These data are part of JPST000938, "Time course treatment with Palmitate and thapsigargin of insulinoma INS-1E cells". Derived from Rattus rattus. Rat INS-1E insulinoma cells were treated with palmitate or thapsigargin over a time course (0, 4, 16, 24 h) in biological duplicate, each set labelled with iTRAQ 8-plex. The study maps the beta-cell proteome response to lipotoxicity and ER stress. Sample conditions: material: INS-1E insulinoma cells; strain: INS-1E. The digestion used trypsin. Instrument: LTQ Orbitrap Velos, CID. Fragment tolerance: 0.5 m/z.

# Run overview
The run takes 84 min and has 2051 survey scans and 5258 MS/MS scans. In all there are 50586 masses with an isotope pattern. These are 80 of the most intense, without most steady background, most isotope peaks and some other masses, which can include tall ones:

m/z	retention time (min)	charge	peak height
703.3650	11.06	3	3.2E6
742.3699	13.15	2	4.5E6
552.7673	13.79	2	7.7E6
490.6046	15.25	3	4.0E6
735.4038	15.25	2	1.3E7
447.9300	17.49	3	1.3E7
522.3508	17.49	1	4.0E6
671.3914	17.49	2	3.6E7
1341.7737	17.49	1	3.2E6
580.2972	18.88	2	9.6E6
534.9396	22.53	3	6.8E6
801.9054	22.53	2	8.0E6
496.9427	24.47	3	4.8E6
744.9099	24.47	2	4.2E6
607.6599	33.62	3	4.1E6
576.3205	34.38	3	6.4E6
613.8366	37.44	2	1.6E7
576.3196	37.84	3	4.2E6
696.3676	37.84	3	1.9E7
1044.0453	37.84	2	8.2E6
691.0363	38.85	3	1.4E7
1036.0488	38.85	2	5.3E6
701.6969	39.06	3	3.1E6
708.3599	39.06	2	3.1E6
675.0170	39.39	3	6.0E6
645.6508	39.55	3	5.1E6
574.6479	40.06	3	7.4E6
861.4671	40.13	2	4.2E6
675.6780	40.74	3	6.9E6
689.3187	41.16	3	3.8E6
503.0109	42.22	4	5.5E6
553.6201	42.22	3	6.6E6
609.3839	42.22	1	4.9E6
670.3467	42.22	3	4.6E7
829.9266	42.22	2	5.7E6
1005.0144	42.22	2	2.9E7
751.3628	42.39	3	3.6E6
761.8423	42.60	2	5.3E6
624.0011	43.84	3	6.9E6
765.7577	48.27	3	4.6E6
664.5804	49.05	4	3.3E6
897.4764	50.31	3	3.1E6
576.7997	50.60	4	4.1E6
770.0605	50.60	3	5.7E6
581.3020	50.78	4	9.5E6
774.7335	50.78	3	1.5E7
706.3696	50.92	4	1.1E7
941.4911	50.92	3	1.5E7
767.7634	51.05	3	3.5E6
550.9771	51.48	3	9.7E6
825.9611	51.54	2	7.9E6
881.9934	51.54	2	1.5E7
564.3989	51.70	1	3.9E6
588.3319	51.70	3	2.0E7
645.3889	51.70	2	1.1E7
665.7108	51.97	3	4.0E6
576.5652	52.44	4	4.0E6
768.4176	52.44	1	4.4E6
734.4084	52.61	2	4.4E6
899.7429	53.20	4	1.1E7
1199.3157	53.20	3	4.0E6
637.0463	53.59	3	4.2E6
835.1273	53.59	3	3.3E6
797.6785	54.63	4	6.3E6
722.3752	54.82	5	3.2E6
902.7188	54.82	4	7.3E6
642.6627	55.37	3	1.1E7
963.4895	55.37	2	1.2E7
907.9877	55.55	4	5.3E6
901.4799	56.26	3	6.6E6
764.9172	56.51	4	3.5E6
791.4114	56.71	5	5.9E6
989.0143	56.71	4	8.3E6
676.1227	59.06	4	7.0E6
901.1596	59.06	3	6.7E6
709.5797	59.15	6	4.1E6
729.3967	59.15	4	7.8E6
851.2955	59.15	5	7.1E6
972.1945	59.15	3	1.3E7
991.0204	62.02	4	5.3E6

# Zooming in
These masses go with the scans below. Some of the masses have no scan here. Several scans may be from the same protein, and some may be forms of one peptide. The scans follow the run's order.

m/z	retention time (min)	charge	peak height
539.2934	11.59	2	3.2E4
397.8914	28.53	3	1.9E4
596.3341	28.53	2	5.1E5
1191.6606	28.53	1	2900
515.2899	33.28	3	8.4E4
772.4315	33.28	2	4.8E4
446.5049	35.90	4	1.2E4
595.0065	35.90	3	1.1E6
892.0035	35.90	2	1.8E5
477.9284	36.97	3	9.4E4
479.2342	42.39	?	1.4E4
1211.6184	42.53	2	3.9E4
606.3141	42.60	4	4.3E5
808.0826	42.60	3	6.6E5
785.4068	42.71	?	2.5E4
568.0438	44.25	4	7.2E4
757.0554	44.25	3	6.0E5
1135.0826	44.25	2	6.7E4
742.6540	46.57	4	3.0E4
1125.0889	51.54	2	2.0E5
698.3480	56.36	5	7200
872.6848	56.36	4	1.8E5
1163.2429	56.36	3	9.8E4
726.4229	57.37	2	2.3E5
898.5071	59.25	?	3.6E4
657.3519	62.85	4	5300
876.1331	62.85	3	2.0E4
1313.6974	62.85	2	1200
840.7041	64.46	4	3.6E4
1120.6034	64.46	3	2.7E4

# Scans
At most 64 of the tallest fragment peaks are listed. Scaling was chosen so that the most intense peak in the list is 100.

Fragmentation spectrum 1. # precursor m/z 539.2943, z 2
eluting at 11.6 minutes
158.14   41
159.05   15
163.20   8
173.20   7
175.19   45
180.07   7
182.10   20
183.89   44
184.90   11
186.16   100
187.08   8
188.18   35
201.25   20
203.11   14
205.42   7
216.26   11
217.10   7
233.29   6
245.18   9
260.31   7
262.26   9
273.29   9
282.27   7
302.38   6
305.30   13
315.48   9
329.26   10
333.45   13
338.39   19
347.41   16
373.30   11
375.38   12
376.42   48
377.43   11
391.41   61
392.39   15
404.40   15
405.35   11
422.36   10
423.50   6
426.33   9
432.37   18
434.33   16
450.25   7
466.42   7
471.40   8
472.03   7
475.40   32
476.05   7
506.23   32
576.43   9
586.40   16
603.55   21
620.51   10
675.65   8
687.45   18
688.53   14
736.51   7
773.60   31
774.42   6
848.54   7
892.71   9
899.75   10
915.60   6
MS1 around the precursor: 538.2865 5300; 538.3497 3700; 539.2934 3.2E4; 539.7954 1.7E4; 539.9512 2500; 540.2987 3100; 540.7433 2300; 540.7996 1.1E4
Assignments: 175.19 = y1+, 391.41 = y3+, 506.23 = y4+, 603.55 = y5+, 302.38 = y5++, 376.42 = b1+, 475.40 = b2+, 687.45 = b4+, 373.30 = y3-H2O+, 586.40 = y5-NH3+, 377.43 = b1+ M+1, 392.39 = y3+ M+1
Peptide call: (itraq8)-AVPDSER
Est. probability: 95%
Not ruled out: n/a
From: Serine/threonine-protein phosphatase 6 catalytic subunit (Ppp6c, Q64620, Rattus norvegicus)

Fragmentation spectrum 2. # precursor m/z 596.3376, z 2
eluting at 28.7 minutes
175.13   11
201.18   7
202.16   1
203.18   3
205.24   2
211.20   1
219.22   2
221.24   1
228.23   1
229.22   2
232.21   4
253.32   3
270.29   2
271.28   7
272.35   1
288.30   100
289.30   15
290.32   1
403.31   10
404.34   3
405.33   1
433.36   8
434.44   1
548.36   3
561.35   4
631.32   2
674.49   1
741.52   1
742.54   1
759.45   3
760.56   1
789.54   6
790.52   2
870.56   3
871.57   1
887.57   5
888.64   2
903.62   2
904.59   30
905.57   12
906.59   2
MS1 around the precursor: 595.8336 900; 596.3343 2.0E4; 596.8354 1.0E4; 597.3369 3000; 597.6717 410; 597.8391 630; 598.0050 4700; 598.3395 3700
Assignments: 175.13 = y1+, 288.30 = y2+, 403.31 = y3+, 759.45 = y6+, 433.36 = b1+, 561.35 = b2+, 789.54 = b4+, 904.59 = b5+, 271.28 = y2-NH3+, 887.57 = b5-NH3+, 404.34 = y3+ M+1, 434.44 = b1+ M+1, 760.56 = y6+ M+1, 790.52 = b4+ M+1, 888.64 = b5-NH3+ M+1, 905.57 = b5+ M+1
Peptide call: (itraq8)-QQLDDLR
Est. probability: 98%
Not ruled out: n/a
From: Protein RUFY3 (Rufy3, Q5FVJ0, Rattus norvegicus)

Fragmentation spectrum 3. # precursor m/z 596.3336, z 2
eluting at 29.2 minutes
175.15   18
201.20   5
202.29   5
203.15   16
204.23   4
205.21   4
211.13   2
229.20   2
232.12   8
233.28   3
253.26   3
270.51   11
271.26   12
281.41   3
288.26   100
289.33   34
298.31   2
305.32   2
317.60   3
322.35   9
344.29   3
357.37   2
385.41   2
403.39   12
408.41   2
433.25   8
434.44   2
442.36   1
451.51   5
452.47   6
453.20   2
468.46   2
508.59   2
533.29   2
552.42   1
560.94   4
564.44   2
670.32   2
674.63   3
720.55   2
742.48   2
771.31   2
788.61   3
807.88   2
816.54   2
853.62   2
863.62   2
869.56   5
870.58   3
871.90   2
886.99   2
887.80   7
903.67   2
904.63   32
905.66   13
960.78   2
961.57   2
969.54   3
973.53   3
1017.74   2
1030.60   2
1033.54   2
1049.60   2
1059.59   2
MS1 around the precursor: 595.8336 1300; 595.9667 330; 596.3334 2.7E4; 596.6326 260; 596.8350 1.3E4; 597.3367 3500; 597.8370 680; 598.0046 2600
The same precursor as scan 2. The peaks in common include scan 2's b1+, b5+, y1+, y2+ and y3+.
Assignments: 175.15 = y1+, 288.26 = y2+, 403.39 = y3+, 433.25 = b1+, 674.63 = b3+, 904.63 = b5+, 1017.74 = b6+, 271.26 = y2-NH3+, 533.29 = a2+, 434.44 = b1+ M+1, 905.66 = b5+ M+1
Peptide call: (itraq8)-QQLDDLR
Est. probability: 98%
Not ruled out: n/a
From: Protein RUFY3 (Rufy3, Q5FVJ0, Rattus norvegicus)

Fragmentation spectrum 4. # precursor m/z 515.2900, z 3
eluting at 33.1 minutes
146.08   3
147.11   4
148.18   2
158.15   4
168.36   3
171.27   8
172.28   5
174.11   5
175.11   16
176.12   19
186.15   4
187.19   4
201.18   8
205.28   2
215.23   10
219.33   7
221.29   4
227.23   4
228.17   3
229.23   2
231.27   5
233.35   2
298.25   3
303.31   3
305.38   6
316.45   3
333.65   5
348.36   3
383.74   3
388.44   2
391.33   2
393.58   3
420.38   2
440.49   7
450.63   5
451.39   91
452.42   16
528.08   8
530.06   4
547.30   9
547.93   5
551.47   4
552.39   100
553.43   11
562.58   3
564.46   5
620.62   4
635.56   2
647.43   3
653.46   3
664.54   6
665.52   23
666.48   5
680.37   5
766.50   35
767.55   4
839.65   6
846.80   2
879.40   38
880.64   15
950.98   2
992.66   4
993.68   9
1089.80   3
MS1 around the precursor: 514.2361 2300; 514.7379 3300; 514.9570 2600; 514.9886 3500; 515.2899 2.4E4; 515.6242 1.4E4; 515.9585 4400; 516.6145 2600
Assignments: 451.39 = y1+, 552.39 = y2+, 665.52 = y3+, 766.50 = b4+, 383.74 = b4++, 879.40 = b5+, 992.66 = b6+, 547.30 = b7++, 452.42 = y1+ M+1, 553.43 = y2+ M+1, 666.48 = y3+ M+1, 767.55 = b4+ M+1
Peptide call: (itraq8)-C(cam)DDAIITK(itraq8)
Est. probability: 95%
Not ruled out: n/a
From: Ubiquitin carboxyl-terminal hydrolase (Usp22, D3ZTX7, Rattus norvegicus)

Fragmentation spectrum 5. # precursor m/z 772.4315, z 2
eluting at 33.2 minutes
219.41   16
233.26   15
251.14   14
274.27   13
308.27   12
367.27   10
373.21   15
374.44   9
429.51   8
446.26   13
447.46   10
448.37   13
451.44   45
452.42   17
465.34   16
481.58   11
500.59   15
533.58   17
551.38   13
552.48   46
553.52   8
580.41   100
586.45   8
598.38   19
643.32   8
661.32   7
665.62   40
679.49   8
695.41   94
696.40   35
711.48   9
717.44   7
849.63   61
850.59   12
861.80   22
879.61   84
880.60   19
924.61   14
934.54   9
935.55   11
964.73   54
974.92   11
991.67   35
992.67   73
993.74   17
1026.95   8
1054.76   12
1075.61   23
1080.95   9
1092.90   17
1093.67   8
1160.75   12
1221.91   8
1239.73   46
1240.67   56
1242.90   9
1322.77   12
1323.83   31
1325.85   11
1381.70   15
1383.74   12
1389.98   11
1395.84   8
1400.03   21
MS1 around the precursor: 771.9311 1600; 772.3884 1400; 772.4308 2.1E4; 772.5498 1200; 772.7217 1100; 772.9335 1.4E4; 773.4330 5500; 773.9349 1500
The same neutral mass as scan 4, at another charge and at about the same time. Shared peaks include scan 4's b5+, b6+, y1+, y2+ and y3+.
Assignments: 451.44 = y1+, 552.48 = y2+, 665.62 = y3+, 849.63 = y5+, 964.73 = y6+, 465.34 = b1+, 580.41 = b2+, 695.41 = b3+, 879.61 = b5+, 992.67 = b6+, 1093.67 = b7+, 1075.61 = b7-H2O+, 452.42 = y1+ M+1, 553.52 = y2+ M+1, 696.40 = b3+ M+1, 850.59 = y5+ M+1, 880.60 = b5+ M+1, 993.74 = b6+ M+1
Peptide call: (itraq8)-C(cam)DDAIITK(itraq8)
Est. probability: 98%
Not ruled out: n/a
From: Ubiquitin carboxyl-terminal hydrolase (Usp22, D3ZTX7, Rattus norvegicus)

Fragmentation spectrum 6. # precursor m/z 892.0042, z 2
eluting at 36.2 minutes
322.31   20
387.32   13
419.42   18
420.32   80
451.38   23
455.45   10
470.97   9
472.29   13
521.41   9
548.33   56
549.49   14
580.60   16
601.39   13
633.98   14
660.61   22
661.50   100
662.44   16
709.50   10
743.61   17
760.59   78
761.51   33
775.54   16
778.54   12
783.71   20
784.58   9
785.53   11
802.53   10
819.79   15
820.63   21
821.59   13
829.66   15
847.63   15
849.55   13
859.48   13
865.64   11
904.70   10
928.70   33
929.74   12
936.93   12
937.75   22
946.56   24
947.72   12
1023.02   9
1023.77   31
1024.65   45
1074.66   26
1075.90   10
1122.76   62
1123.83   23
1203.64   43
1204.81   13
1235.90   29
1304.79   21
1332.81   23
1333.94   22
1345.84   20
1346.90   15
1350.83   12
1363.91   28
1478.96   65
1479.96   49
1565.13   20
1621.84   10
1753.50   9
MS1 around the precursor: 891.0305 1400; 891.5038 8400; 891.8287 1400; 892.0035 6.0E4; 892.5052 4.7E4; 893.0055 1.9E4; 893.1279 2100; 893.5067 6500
Assignments: 451.38 = y1+, 580.60 = y2+, 709.50 = y3+, 1023.77 = y6+, 1122.76 = y7+, 1235.90 = y8+, 1363.91 = y9+, 420.32 = b1+, 548.33 = b2+, 661.50 = b3+, 760.59 = b4+, 847.63 = b5+, 946.56 = b6+, 1074.66 = b7+, 1203.64 = b8+, 1332.81 = b9+, 820.63 = y4-NH3+, 1345.84 = y9-H2O+, 743.61 = b4-NH3+, 829.66 = b5-H2O+, 928.70 = b6-H2O+, 1304.79 = a9+, 549.49 = b2+ M+1, 662.44 = b3+ M+1, 761.51 = b4+ M+1, 821.59 = y4-NH3+ M+1, 929.74 = b6-H2O+ M+1, 947.72 = b6+ M+1, 1123.83 = y7+ M+1, 1204.81 = b8+ M+1, 1333.94 = b9+ M+1, 1346.90 = y9-H2O+ M+1
Peptide call: (itraq8)-DQIVSVQEEK(itraq8)
Est. probability: 99%
Not ruled out: n/a
From: Shootin-1 (Shtn1, A0MZ67, Rattus norvegicus)

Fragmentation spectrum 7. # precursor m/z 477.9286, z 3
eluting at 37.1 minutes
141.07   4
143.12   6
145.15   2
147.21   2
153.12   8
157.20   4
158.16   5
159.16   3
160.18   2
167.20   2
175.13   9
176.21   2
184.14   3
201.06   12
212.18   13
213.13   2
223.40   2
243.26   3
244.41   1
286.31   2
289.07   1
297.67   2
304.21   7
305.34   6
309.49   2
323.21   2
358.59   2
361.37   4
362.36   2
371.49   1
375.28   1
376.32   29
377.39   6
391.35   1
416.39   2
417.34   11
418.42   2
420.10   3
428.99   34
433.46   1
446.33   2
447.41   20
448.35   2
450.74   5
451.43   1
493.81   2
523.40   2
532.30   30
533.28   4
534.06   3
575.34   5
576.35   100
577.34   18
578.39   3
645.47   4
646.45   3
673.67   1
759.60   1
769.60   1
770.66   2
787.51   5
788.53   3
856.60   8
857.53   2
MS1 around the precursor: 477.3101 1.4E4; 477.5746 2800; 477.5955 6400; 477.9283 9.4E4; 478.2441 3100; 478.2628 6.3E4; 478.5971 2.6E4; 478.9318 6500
Assignments: 175.13 = y1+, 304.21 = y2+, 417.34 = y3+, 532.30 = y4+, 645.47 = y5+, 323.21 = y5++, 856.60 = y7+, 428.99 = y7++, 376.32 = b1+, 447.41 = b2+, 576.35 = b3+, 787.51 = b5+, 157.20 = y1-H2O+, 158.16 = y1-NH3+, 286.31 = y2-H2O+, 377.39 = b1+ M+1, 418.42 = y3+ M+1, 448.35 = b2+ M+1, 533.28 = y4+ M+1, 577.34 = b3+ M+1, 788.53 = b5+ M+1, 857.53 = y7+ M+1
Peptide call: (itraq8)-AAEPNLDLER
Est. probability: 99%
Not ruled out: n/a
From: Microtubule-actin cross-linking factor 1 (Macf1, D3ZHV2, Rattus norvegicus)

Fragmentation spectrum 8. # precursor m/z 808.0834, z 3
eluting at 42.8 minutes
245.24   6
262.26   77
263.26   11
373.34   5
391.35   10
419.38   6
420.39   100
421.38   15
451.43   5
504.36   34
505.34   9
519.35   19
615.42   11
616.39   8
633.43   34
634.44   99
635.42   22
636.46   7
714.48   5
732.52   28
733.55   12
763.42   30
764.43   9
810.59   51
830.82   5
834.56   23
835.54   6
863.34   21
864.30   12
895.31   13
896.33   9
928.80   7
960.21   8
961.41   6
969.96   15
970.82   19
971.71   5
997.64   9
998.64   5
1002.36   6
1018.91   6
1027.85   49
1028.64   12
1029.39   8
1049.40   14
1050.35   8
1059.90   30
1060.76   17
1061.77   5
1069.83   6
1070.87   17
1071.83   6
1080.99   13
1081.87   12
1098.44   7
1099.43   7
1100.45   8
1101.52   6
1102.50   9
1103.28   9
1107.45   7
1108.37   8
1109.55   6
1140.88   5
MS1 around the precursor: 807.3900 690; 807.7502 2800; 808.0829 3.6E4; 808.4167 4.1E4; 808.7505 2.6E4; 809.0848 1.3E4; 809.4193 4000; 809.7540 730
Assignments: 262.26 = y2+, 391.35 = y3+, 504.36 = y4+, 633.43 = y5+, 732.52 = y6+, 830.82 = y11++, 895.31 = y12++, 1002.36 = y14++, 420.39 = b1+, 519.35 = b2+, 634.44 = b3+, 763.42 = b4+, 834.56 = b5+, 997.64 = b6+, 960.21 = b11++, 1080.99 = b13++, 245.24 = y2-NH3+, 373.34 = y3-H2O+, 615.42 = y5-H2O+, 714.48 = y6-H2O+, 421.38 = b1+ M+1, 505.34 = y4+ M+1, 635.42 = b3+ M+1, 733.55 = y6+ M+1, 764.43 = b4+ M+1, 835.54 = b5+ M+1, 998.64 = b6+ M+1
Peptide call: (itraq8)-DVDEAYM(ox)NK(itraq8)VELESR
Est. probability: 99%
Not ruled out: n/a
From: Keratin, type II cytoskeletal 8 (Krt8, Q10758, Rattus norvegicus) (or a close relative)

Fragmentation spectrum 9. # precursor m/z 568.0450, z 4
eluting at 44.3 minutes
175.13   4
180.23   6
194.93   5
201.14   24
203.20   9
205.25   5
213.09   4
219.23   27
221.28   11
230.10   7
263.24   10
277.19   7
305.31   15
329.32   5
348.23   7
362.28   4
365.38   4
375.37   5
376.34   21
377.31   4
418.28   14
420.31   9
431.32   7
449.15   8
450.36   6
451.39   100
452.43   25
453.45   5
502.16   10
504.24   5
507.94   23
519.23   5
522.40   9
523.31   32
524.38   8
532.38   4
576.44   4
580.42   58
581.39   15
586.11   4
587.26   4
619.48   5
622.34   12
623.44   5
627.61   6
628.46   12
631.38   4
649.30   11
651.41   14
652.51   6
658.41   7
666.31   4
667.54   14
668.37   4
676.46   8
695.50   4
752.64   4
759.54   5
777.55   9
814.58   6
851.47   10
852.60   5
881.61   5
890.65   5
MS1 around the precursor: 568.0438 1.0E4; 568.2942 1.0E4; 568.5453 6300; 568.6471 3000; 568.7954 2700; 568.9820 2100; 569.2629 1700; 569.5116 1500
Assignments: 451.39 = y1+, 580.42 = y2+, 651.41 = y3+, 881.61 = y5+, 628.46 = y9++, 376.34 = b1+, 523.31 = b2+, 622.34 = b3+, 851.47 = b5+, 507.94 = b6++, 348.23 = a1+, 377.31 = b1+ M+1, 452.43 = y1+ M+1, 524.38 = b2+ M+1, 581.39 = y2+ M+1, 623.44 = b3+ M+1, 652.51 = y3+ M+1, 852.60 = b5+ M+1
Peptide call: (itraq8)-AFVDNYGVAM(ox)ETAEK(itraq8)
Est. probability: 99%
Not ruled out: n/a
From: Breakpoint cluster region protein (Bcr, F1LXF1, Rattus norvegicus)

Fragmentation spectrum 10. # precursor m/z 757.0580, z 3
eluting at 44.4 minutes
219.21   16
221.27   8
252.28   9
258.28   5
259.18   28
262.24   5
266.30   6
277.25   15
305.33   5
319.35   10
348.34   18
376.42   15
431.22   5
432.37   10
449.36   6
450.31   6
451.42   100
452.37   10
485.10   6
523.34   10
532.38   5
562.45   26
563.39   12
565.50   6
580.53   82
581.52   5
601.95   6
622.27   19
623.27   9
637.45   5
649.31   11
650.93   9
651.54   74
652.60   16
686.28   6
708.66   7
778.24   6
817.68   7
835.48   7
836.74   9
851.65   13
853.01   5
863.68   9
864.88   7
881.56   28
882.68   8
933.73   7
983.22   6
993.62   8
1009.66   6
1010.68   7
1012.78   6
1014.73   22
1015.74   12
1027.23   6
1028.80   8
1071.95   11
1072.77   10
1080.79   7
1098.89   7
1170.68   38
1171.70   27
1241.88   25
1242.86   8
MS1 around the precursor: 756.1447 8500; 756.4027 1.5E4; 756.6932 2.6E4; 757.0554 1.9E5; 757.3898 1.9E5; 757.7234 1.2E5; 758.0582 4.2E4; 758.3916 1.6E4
The same neutral mass as scan 9, at another charge and at about the same time. Shared peaks include scan 9's b1+, b2+, b5+, y1+, y2+, y3+ and y5+.
Assignments: 451.42 = y1+, 580.53 = y2+, 651.54 = y3+, 881.56 = y5+, 1028.80 = y6+, 376.42 = b1+, 523.34 = b2+, 851.65 = b5+, 1014.73 = b6+, 1170.68 = b8+, 1241.88 = b9+, 562.45 = y2-H2O+, 863.68 = y5-H2O+, 1010.68 = y6-H2O+, 836.74 = b13-H2O++, 348.34 = a1+, 452.37 = y1+ M+1, 563.39 = y2-H2O+ M+1, 581.52 = y2+ M+1, 652.60 = y3+ M+1, 882.68 = y5+ M+1, 1015.74 = b6+ M+1, 1171.70 = b8+ M+1, 1242.86 = b9+ M+1
Peptide call: (itraq8)-AFVDNYGVAM(ox)ETAEK(itraq8)
Est. probability: 99%
Not ruled out: n/a
From: Breakpoint cluster region protein (Bcr, F1LXF1, Rattus norvegicus)

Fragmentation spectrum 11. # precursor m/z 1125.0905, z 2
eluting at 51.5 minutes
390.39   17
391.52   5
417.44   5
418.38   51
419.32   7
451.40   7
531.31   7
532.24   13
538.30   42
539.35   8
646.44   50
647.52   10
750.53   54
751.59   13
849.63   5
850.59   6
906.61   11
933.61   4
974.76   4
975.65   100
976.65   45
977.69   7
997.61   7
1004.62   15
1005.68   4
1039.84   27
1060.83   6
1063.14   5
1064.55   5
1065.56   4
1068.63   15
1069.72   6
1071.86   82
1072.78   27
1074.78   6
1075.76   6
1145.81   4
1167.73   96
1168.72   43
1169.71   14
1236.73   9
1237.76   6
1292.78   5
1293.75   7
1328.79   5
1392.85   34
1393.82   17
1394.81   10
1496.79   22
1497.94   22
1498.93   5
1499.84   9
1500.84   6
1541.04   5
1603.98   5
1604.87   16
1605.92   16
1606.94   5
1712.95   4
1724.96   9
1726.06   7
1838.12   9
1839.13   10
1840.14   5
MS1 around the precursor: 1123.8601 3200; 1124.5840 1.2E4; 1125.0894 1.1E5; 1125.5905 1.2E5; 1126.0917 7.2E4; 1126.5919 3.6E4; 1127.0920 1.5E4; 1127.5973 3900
Assignments: no assignments
Peptide call: no reliable match

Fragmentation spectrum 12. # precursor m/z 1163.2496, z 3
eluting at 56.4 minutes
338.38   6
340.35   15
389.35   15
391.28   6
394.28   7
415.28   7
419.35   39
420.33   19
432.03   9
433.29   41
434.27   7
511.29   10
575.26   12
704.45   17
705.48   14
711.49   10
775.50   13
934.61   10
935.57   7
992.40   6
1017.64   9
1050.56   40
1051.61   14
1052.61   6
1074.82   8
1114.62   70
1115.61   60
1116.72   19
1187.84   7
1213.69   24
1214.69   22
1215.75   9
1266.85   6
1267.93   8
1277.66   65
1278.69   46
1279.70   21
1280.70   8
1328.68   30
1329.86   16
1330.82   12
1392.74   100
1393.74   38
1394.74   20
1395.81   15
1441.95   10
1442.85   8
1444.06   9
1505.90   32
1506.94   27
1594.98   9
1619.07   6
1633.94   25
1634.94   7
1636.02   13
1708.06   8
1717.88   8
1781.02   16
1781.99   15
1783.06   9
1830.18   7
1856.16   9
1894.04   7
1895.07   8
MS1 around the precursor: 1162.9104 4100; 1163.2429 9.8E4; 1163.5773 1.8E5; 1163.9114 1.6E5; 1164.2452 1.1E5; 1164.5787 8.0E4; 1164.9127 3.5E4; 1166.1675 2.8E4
Assignments: 419.35 = y3+, 575.26 = y5+, 775.50 = y7+, 1017.64 = y9+, 1114.62 = y10+, 1277.66 = y11+, 1505.90 = y13+, 1633.94 = y14+, 1781.02 = y15+, 1894.04 = y16+, 433.29 = b1+, 934.61 = b5+, 1266.85 = b8+, 1594.98 = b11+, 1708.06 = b12+, 992.40 = b14++, 1187.84 = b17++, 704.45 = y6+ or b3+, 434.27 = b1+ M+1, 935.57 = b5+ M+1, 1115.61 = y10+ M+1, 1278.69 = y11+ M+1, 1506.94 = y13+ M+1, 1634.94 = y14+ M+1, 1781.99 = y15+ M+1, 1895.07 = y16+ M+1
Peptide call: (itraq8)-QRDTEM(ox)GQQSLLFQIDYPEIAEGVM(ox)PR
Est. probability: 90%
Not ruled out: n/a
From: Splicing factor 3A subunit 2 (Sf3a2, Q6AXT8, Rattus norvegicus)

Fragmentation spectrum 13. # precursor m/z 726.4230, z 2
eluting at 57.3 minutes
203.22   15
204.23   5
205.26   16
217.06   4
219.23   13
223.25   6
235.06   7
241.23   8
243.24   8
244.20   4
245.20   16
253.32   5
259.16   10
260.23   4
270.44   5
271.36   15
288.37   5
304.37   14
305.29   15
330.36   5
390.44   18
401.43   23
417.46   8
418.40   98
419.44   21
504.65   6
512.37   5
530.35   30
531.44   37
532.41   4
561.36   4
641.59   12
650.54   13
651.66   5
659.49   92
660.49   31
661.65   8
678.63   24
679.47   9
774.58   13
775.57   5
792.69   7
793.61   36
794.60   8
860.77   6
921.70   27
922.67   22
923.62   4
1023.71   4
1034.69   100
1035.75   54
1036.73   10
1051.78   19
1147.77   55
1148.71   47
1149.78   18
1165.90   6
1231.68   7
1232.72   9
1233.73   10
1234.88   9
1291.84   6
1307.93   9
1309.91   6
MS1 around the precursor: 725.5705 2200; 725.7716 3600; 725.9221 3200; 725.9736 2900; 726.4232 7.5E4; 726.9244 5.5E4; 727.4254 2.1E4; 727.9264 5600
Assignments: 288.37 = y2+, 401.43 = y3+, 530.35 = y4+, 659.49 = y5+, 330.36 = y5++, 774.58 = y6+, 921.70 = y7+, 1034.69 = y8+, 418.40 = b1+, 531.44 = b2+, 678.63 = b3+, 793.61 = b4+, 922.67 = b5+, 1051.78 = b6+, 270.44 = y2-H2O+, 271.36 = y2-NH3+, 512.37 = y4-H2O+, 641.59 = y5-H2O+, 390.44 = a1+, 650.54 = a3+, 1023.71 = a6+, 419.44 = b1+ M+1, 532.41 = b2+ M+1, 660.49 = y5+ M+1, 679.47 = b3+ M+1, 794.60 = b4+ M+1, 923.62 = b5+ M+1, 1035.75 = y8+ M+1
Peptide call: (itraq8)-ILFDEELLR
Est. probability: 99%
Not ruled out: n/a
From: Gasdermin E (Gsdme, F1MAG0, Rattus norvegicus)

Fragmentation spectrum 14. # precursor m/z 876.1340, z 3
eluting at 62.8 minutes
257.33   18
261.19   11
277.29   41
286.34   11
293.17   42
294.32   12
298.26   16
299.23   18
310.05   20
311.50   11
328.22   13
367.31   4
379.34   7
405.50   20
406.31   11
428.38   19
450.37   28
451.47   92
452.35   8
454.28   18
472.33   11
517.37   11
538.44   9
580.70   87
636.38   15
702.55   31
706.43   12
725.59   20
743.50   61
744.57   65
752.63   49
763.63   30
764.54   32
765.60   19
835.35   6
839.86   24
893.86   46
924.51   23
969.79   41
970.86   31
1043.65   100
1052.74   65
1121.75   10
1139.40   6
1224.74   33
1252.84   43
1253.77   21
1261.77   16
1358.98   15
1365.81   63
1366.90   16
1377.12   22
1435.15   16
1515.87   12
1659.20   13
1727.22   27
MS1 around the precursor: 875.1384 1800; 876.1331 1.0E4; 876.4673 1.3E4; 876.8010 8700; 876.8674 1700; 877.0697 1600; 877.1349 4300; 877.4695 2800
Assignments: 451.47 = y1+, 580.70 = y2+, 743.50 = y3+, 969.79 = y5+, 1261.77 = y7+, 744.57 = y9++, 764.54 = b5+, 924.51 = b6+, 1052.74 = b7+, 1139.40 = b8+, 1252.84 = b9+, 1365.81 = b10+, 725.59 = y3-H2O+, 1121.75 = b8-H2O+, 452.35 = y1+ M+1, 765.60 = b5+ M+1, 970.86 = y5+ M+1, 1253.77 = b9+ M+1, 1366.90 = b10+ M+1
Peptide call: (itraq8)-DSSAVC(cam)QSLLYELLYEK(itraq8)
Est. probability: 99%
Not ruled out: n/a
From: ubiquitinyl hydrolase 1 (Otud4, A0ABK0LA32, Rattus norvegicus)

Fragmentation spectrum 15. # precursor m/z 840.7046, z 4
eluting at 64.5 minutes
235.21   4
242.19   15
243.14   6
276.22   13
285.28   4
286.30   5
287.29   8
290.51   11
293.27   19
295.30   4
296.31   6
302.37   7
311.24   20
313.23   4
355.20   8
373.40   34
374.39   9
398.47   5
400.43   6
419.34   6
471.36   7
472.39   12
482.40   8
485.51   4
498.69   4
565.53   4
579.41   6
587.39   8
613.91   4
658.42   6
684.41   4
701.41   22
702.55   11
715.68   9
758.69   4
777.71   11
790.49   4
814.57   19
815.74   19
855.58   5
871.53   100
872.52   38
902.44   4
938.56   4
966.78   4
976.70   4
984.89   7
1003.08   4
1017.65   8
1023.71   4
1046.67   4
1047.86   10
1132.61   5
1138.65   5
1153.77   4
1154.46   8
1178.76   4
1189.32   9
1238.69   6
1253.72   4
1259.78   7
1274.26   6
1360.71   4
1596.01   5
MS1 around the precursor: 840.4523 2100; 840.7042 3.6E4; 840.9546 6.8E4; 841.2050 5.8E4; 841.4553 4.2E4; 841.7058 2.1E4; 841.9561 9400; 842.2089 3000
Assignments: 276.22 = y2+, 373.40 = y3+, 472.39 = y4+, 587.39 = y5+, 701.41 = y6+, 814.57 = y7+, 871.53 = y8+, 419.34 = b1+, 579.41 = b2+, 290.51 = b2++, 1017.65 = b6+, 1259.78 = b8+, 355.20 = y3-H2O+, 684.41 = y6-NH3+, 658.42 = b3-H2O+, 374.39 = y3+ M+1, 702.55 = y6+ M+1, 872.52 = y8+ M+1
Peptide call: (itraq8)-NC(cam)PLIDLEAPSLLHQDLAALGINDVPTR
Est. probability: 99%
Not ruled out: n/a
From: Nondiscriminating glutamyl-tRNA synthetase EARS2, mitochondrial (Ears2, M0RAI4, Rattus norvegicus)

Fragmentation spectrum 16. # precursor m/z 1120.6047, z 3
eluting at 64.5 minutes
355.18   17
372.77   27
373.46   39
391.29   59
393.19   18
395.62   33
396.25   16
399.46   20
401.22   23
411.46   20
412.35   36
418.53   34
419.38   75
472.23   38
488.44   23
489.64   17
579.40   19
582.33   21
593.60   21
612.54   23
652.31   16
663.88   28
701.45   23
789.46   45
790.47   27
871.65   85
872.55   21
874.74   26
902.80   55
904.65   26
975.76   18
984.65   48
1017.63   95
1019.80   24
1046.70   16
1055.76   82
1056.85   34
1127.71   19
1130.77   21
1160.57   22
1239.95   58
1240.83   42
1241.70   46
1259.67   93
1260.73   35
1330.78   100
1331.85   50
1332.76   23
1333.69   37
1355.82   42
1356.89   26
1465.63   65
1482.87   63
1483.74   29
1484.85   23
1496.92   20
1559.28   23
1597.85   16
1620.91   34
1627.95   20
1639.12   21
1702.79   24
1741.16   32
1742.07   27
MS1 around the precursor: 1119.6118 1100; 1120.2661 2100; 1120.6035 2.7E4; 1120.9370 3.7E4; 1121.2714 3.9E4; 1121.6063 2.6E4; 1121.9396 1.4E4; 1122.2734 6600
Same neutral mass as scan 15, in a different charge state and at about the same time. The peaks in common include scan 15's b1+, b2+, b6+, b8+, y3+, y4+, y6+ and y8+.
Assignments: 373.46 = y3+, 472.23 = y4+, 701.45 = y6+, 871.65 = y8+, 984.65 = y9+, 1055.76 = y10+, 1239.95 = y12+, 1482.87 = y14+, 419.38 = b1+, 579.40 = b2+, 789.46 = b4+, 902.80 = b5+, 1017.63 = b6+, 1130.77 = b7+, 1259.67 = b8+, 1330.78 = b9+, 1627.95 = b12+, 1741.16 = b13+, 355.18 = y3-H2O+, 1241.70 = b8-H2O+, 1496.92 = b11-H2O+, 391.29 = a1+, 790.47 = b4+ M+1, 872.55 = y8+ M+1, 1056.85 = y10+ M+1, 1240.83 = y12+ M+1, 1260.73 = b8+ M+1, 1331.85 = b9+ M+1, 1483.74 = y14+ M+1, 1742.07 = b13+ M+1
Peptide call: (itraq8)-NC(cam)PLIDLEAPSLLHQDLAALGINDVPTR
Est. probability: 99%
Not ruled out: n/a
From: Nondiscriminating glutamyl-tRNA synthetase EARS2, mitochondrial (Ears2, M0RAI4, Rattus norvegicus)

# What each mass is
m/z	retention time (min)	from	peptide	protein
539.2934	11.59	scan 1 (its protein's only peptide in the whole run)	(itraq8)-AVPDSER	Ppp6c (rests on one peptide)
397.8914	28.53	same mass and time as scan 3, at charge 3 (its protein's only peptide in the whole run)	(itraq8)-QQLDDLR	Rufy3 (rests on one peptide)
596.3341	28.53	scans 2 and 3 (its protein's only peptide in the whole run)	(itraq8)-QQLDDLR	Rufy3 (rests on one peptide)
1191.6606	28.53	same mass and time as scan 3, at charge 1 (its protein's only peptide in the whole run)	(itraq8)-QQLDDLR	Rufy3 (rests on one peptide)
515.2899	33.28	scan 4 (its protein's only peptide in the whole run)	(itraq8)-C(cam)DDAIITK(itraq8)	Usp22 (rests on one peptide)
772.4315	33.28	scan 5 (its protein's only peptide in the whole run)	(itraq8)-C(cam)DDAIITK(itraq8)	Usp22 (rests on one peptide)
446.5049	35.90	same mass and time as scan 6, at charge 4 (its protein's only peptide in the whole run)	(itraq8)-DQIVSVQEEK(itraq8)	Shtn1 (rests on one peptide)
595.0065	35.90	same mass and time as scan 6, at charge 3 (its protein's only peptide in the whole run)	(itraq8)-DQIVSVQEEK(itraq8)	Shtn1 (rests on one peptide)
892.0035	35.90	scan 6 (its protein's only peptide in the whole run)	(itraq8)-DQIVSVQEEK(itraq8)	Shtn1 (rests on one peptide)
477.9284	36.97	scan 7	(itraq8)-AAEPNLDLER	Macf1
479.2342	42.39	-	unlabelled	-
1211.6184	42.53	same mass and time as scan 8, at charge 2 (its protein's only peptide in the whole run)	(itraq8)-DVDEAYM(ox)NK(itraq8)VELESR	Krt8 (or a close relative) (rests on one peptide)
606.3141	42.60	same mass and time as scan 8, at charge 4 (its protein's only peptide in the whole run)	(itraq8)-DVDEAYM(ox)NK(itraq8)VELESR	Krt8 (or a close relative) (rests on one peptide)
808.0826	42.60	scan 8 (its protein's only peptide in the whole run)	(itraq8)-DVDEAYM(ox)NK(itraq8)VELESR	Krt8 (or a close relative) (rests on one peptide)
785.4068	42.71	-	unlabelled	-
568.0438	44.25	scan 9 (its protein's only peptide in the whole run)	(itraq8)-AFVDNYGVAM(ox)ETAEK(itraq8)	Bcr (rests on one peptide)
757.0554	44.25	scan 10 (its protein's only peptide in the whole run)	(itraq8)-AFVDNYGVAM(ox)ETAEK(itraq8)	Bcr (rests on one peptide)
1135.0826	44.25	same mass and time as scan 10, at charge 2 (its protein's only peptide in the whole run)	(itraq8)-AFVDNYGVAM(ox)ETAEK(itraq8)	Bcr (rests on one peptide)
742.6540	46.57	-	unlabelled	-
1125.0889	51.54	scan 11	unlabelled	-
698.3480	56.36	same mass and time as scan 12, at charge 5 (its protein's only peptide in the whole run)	(itraq8)-QRDTEM(ox)GQQSLLFQIDYPEIAEGVM(ox)PR	Sf3a2 (rests on one peptide)
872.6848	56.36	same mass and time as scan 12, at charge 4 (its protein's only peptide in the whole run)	(itraq8)-QRDTEM(ox)GQQSLLFQIDYPEIAEGVM(ox)PR	Sf3a2 (rests on one peptide)
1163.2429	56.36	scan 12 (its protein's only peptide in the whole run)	(itraq8)-QRDTEM(ox)GQQSLLFQIDYPEIAEGVM(ox)PR	Sf3a2 (rests on one peptide)
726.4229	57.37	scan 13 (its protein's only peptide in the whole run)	(itraq8)-ILFDEELLR	Gsdme (rests on one peptide)
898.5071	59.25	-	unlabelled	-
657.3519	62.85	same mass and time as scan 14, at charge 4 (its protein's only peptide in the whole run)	(itraq8)-DSSAVC(cam)QSLLYELLYEK(itraq8)	Otud4 (rests on one peptide)
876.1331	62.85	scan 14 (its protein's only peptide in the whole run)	(itraq8)-DSSAVC(cam)QSLLYELLYEK(itraq8)	Otud4 (rests on one peptide)
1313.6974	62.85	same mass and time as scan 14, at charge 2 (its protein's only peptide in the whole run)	(itraq8)-DSSAVC(cam)QSLLYELLYEK(itraq8)	Otud4 (rests on one peptide)
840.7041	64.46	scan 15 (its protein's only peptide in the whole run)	(itraq8)-NC(cam)PLIDLEAPSLLHQDLAALGINDVPTR	Ears2 (rests on one peptide)
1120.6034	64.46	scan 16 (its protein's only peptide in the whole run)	(itraq8)-NC(cam)PLIDLEAPSLLHQDLAALGINDVPTR	Ears2 (rests on one peptide)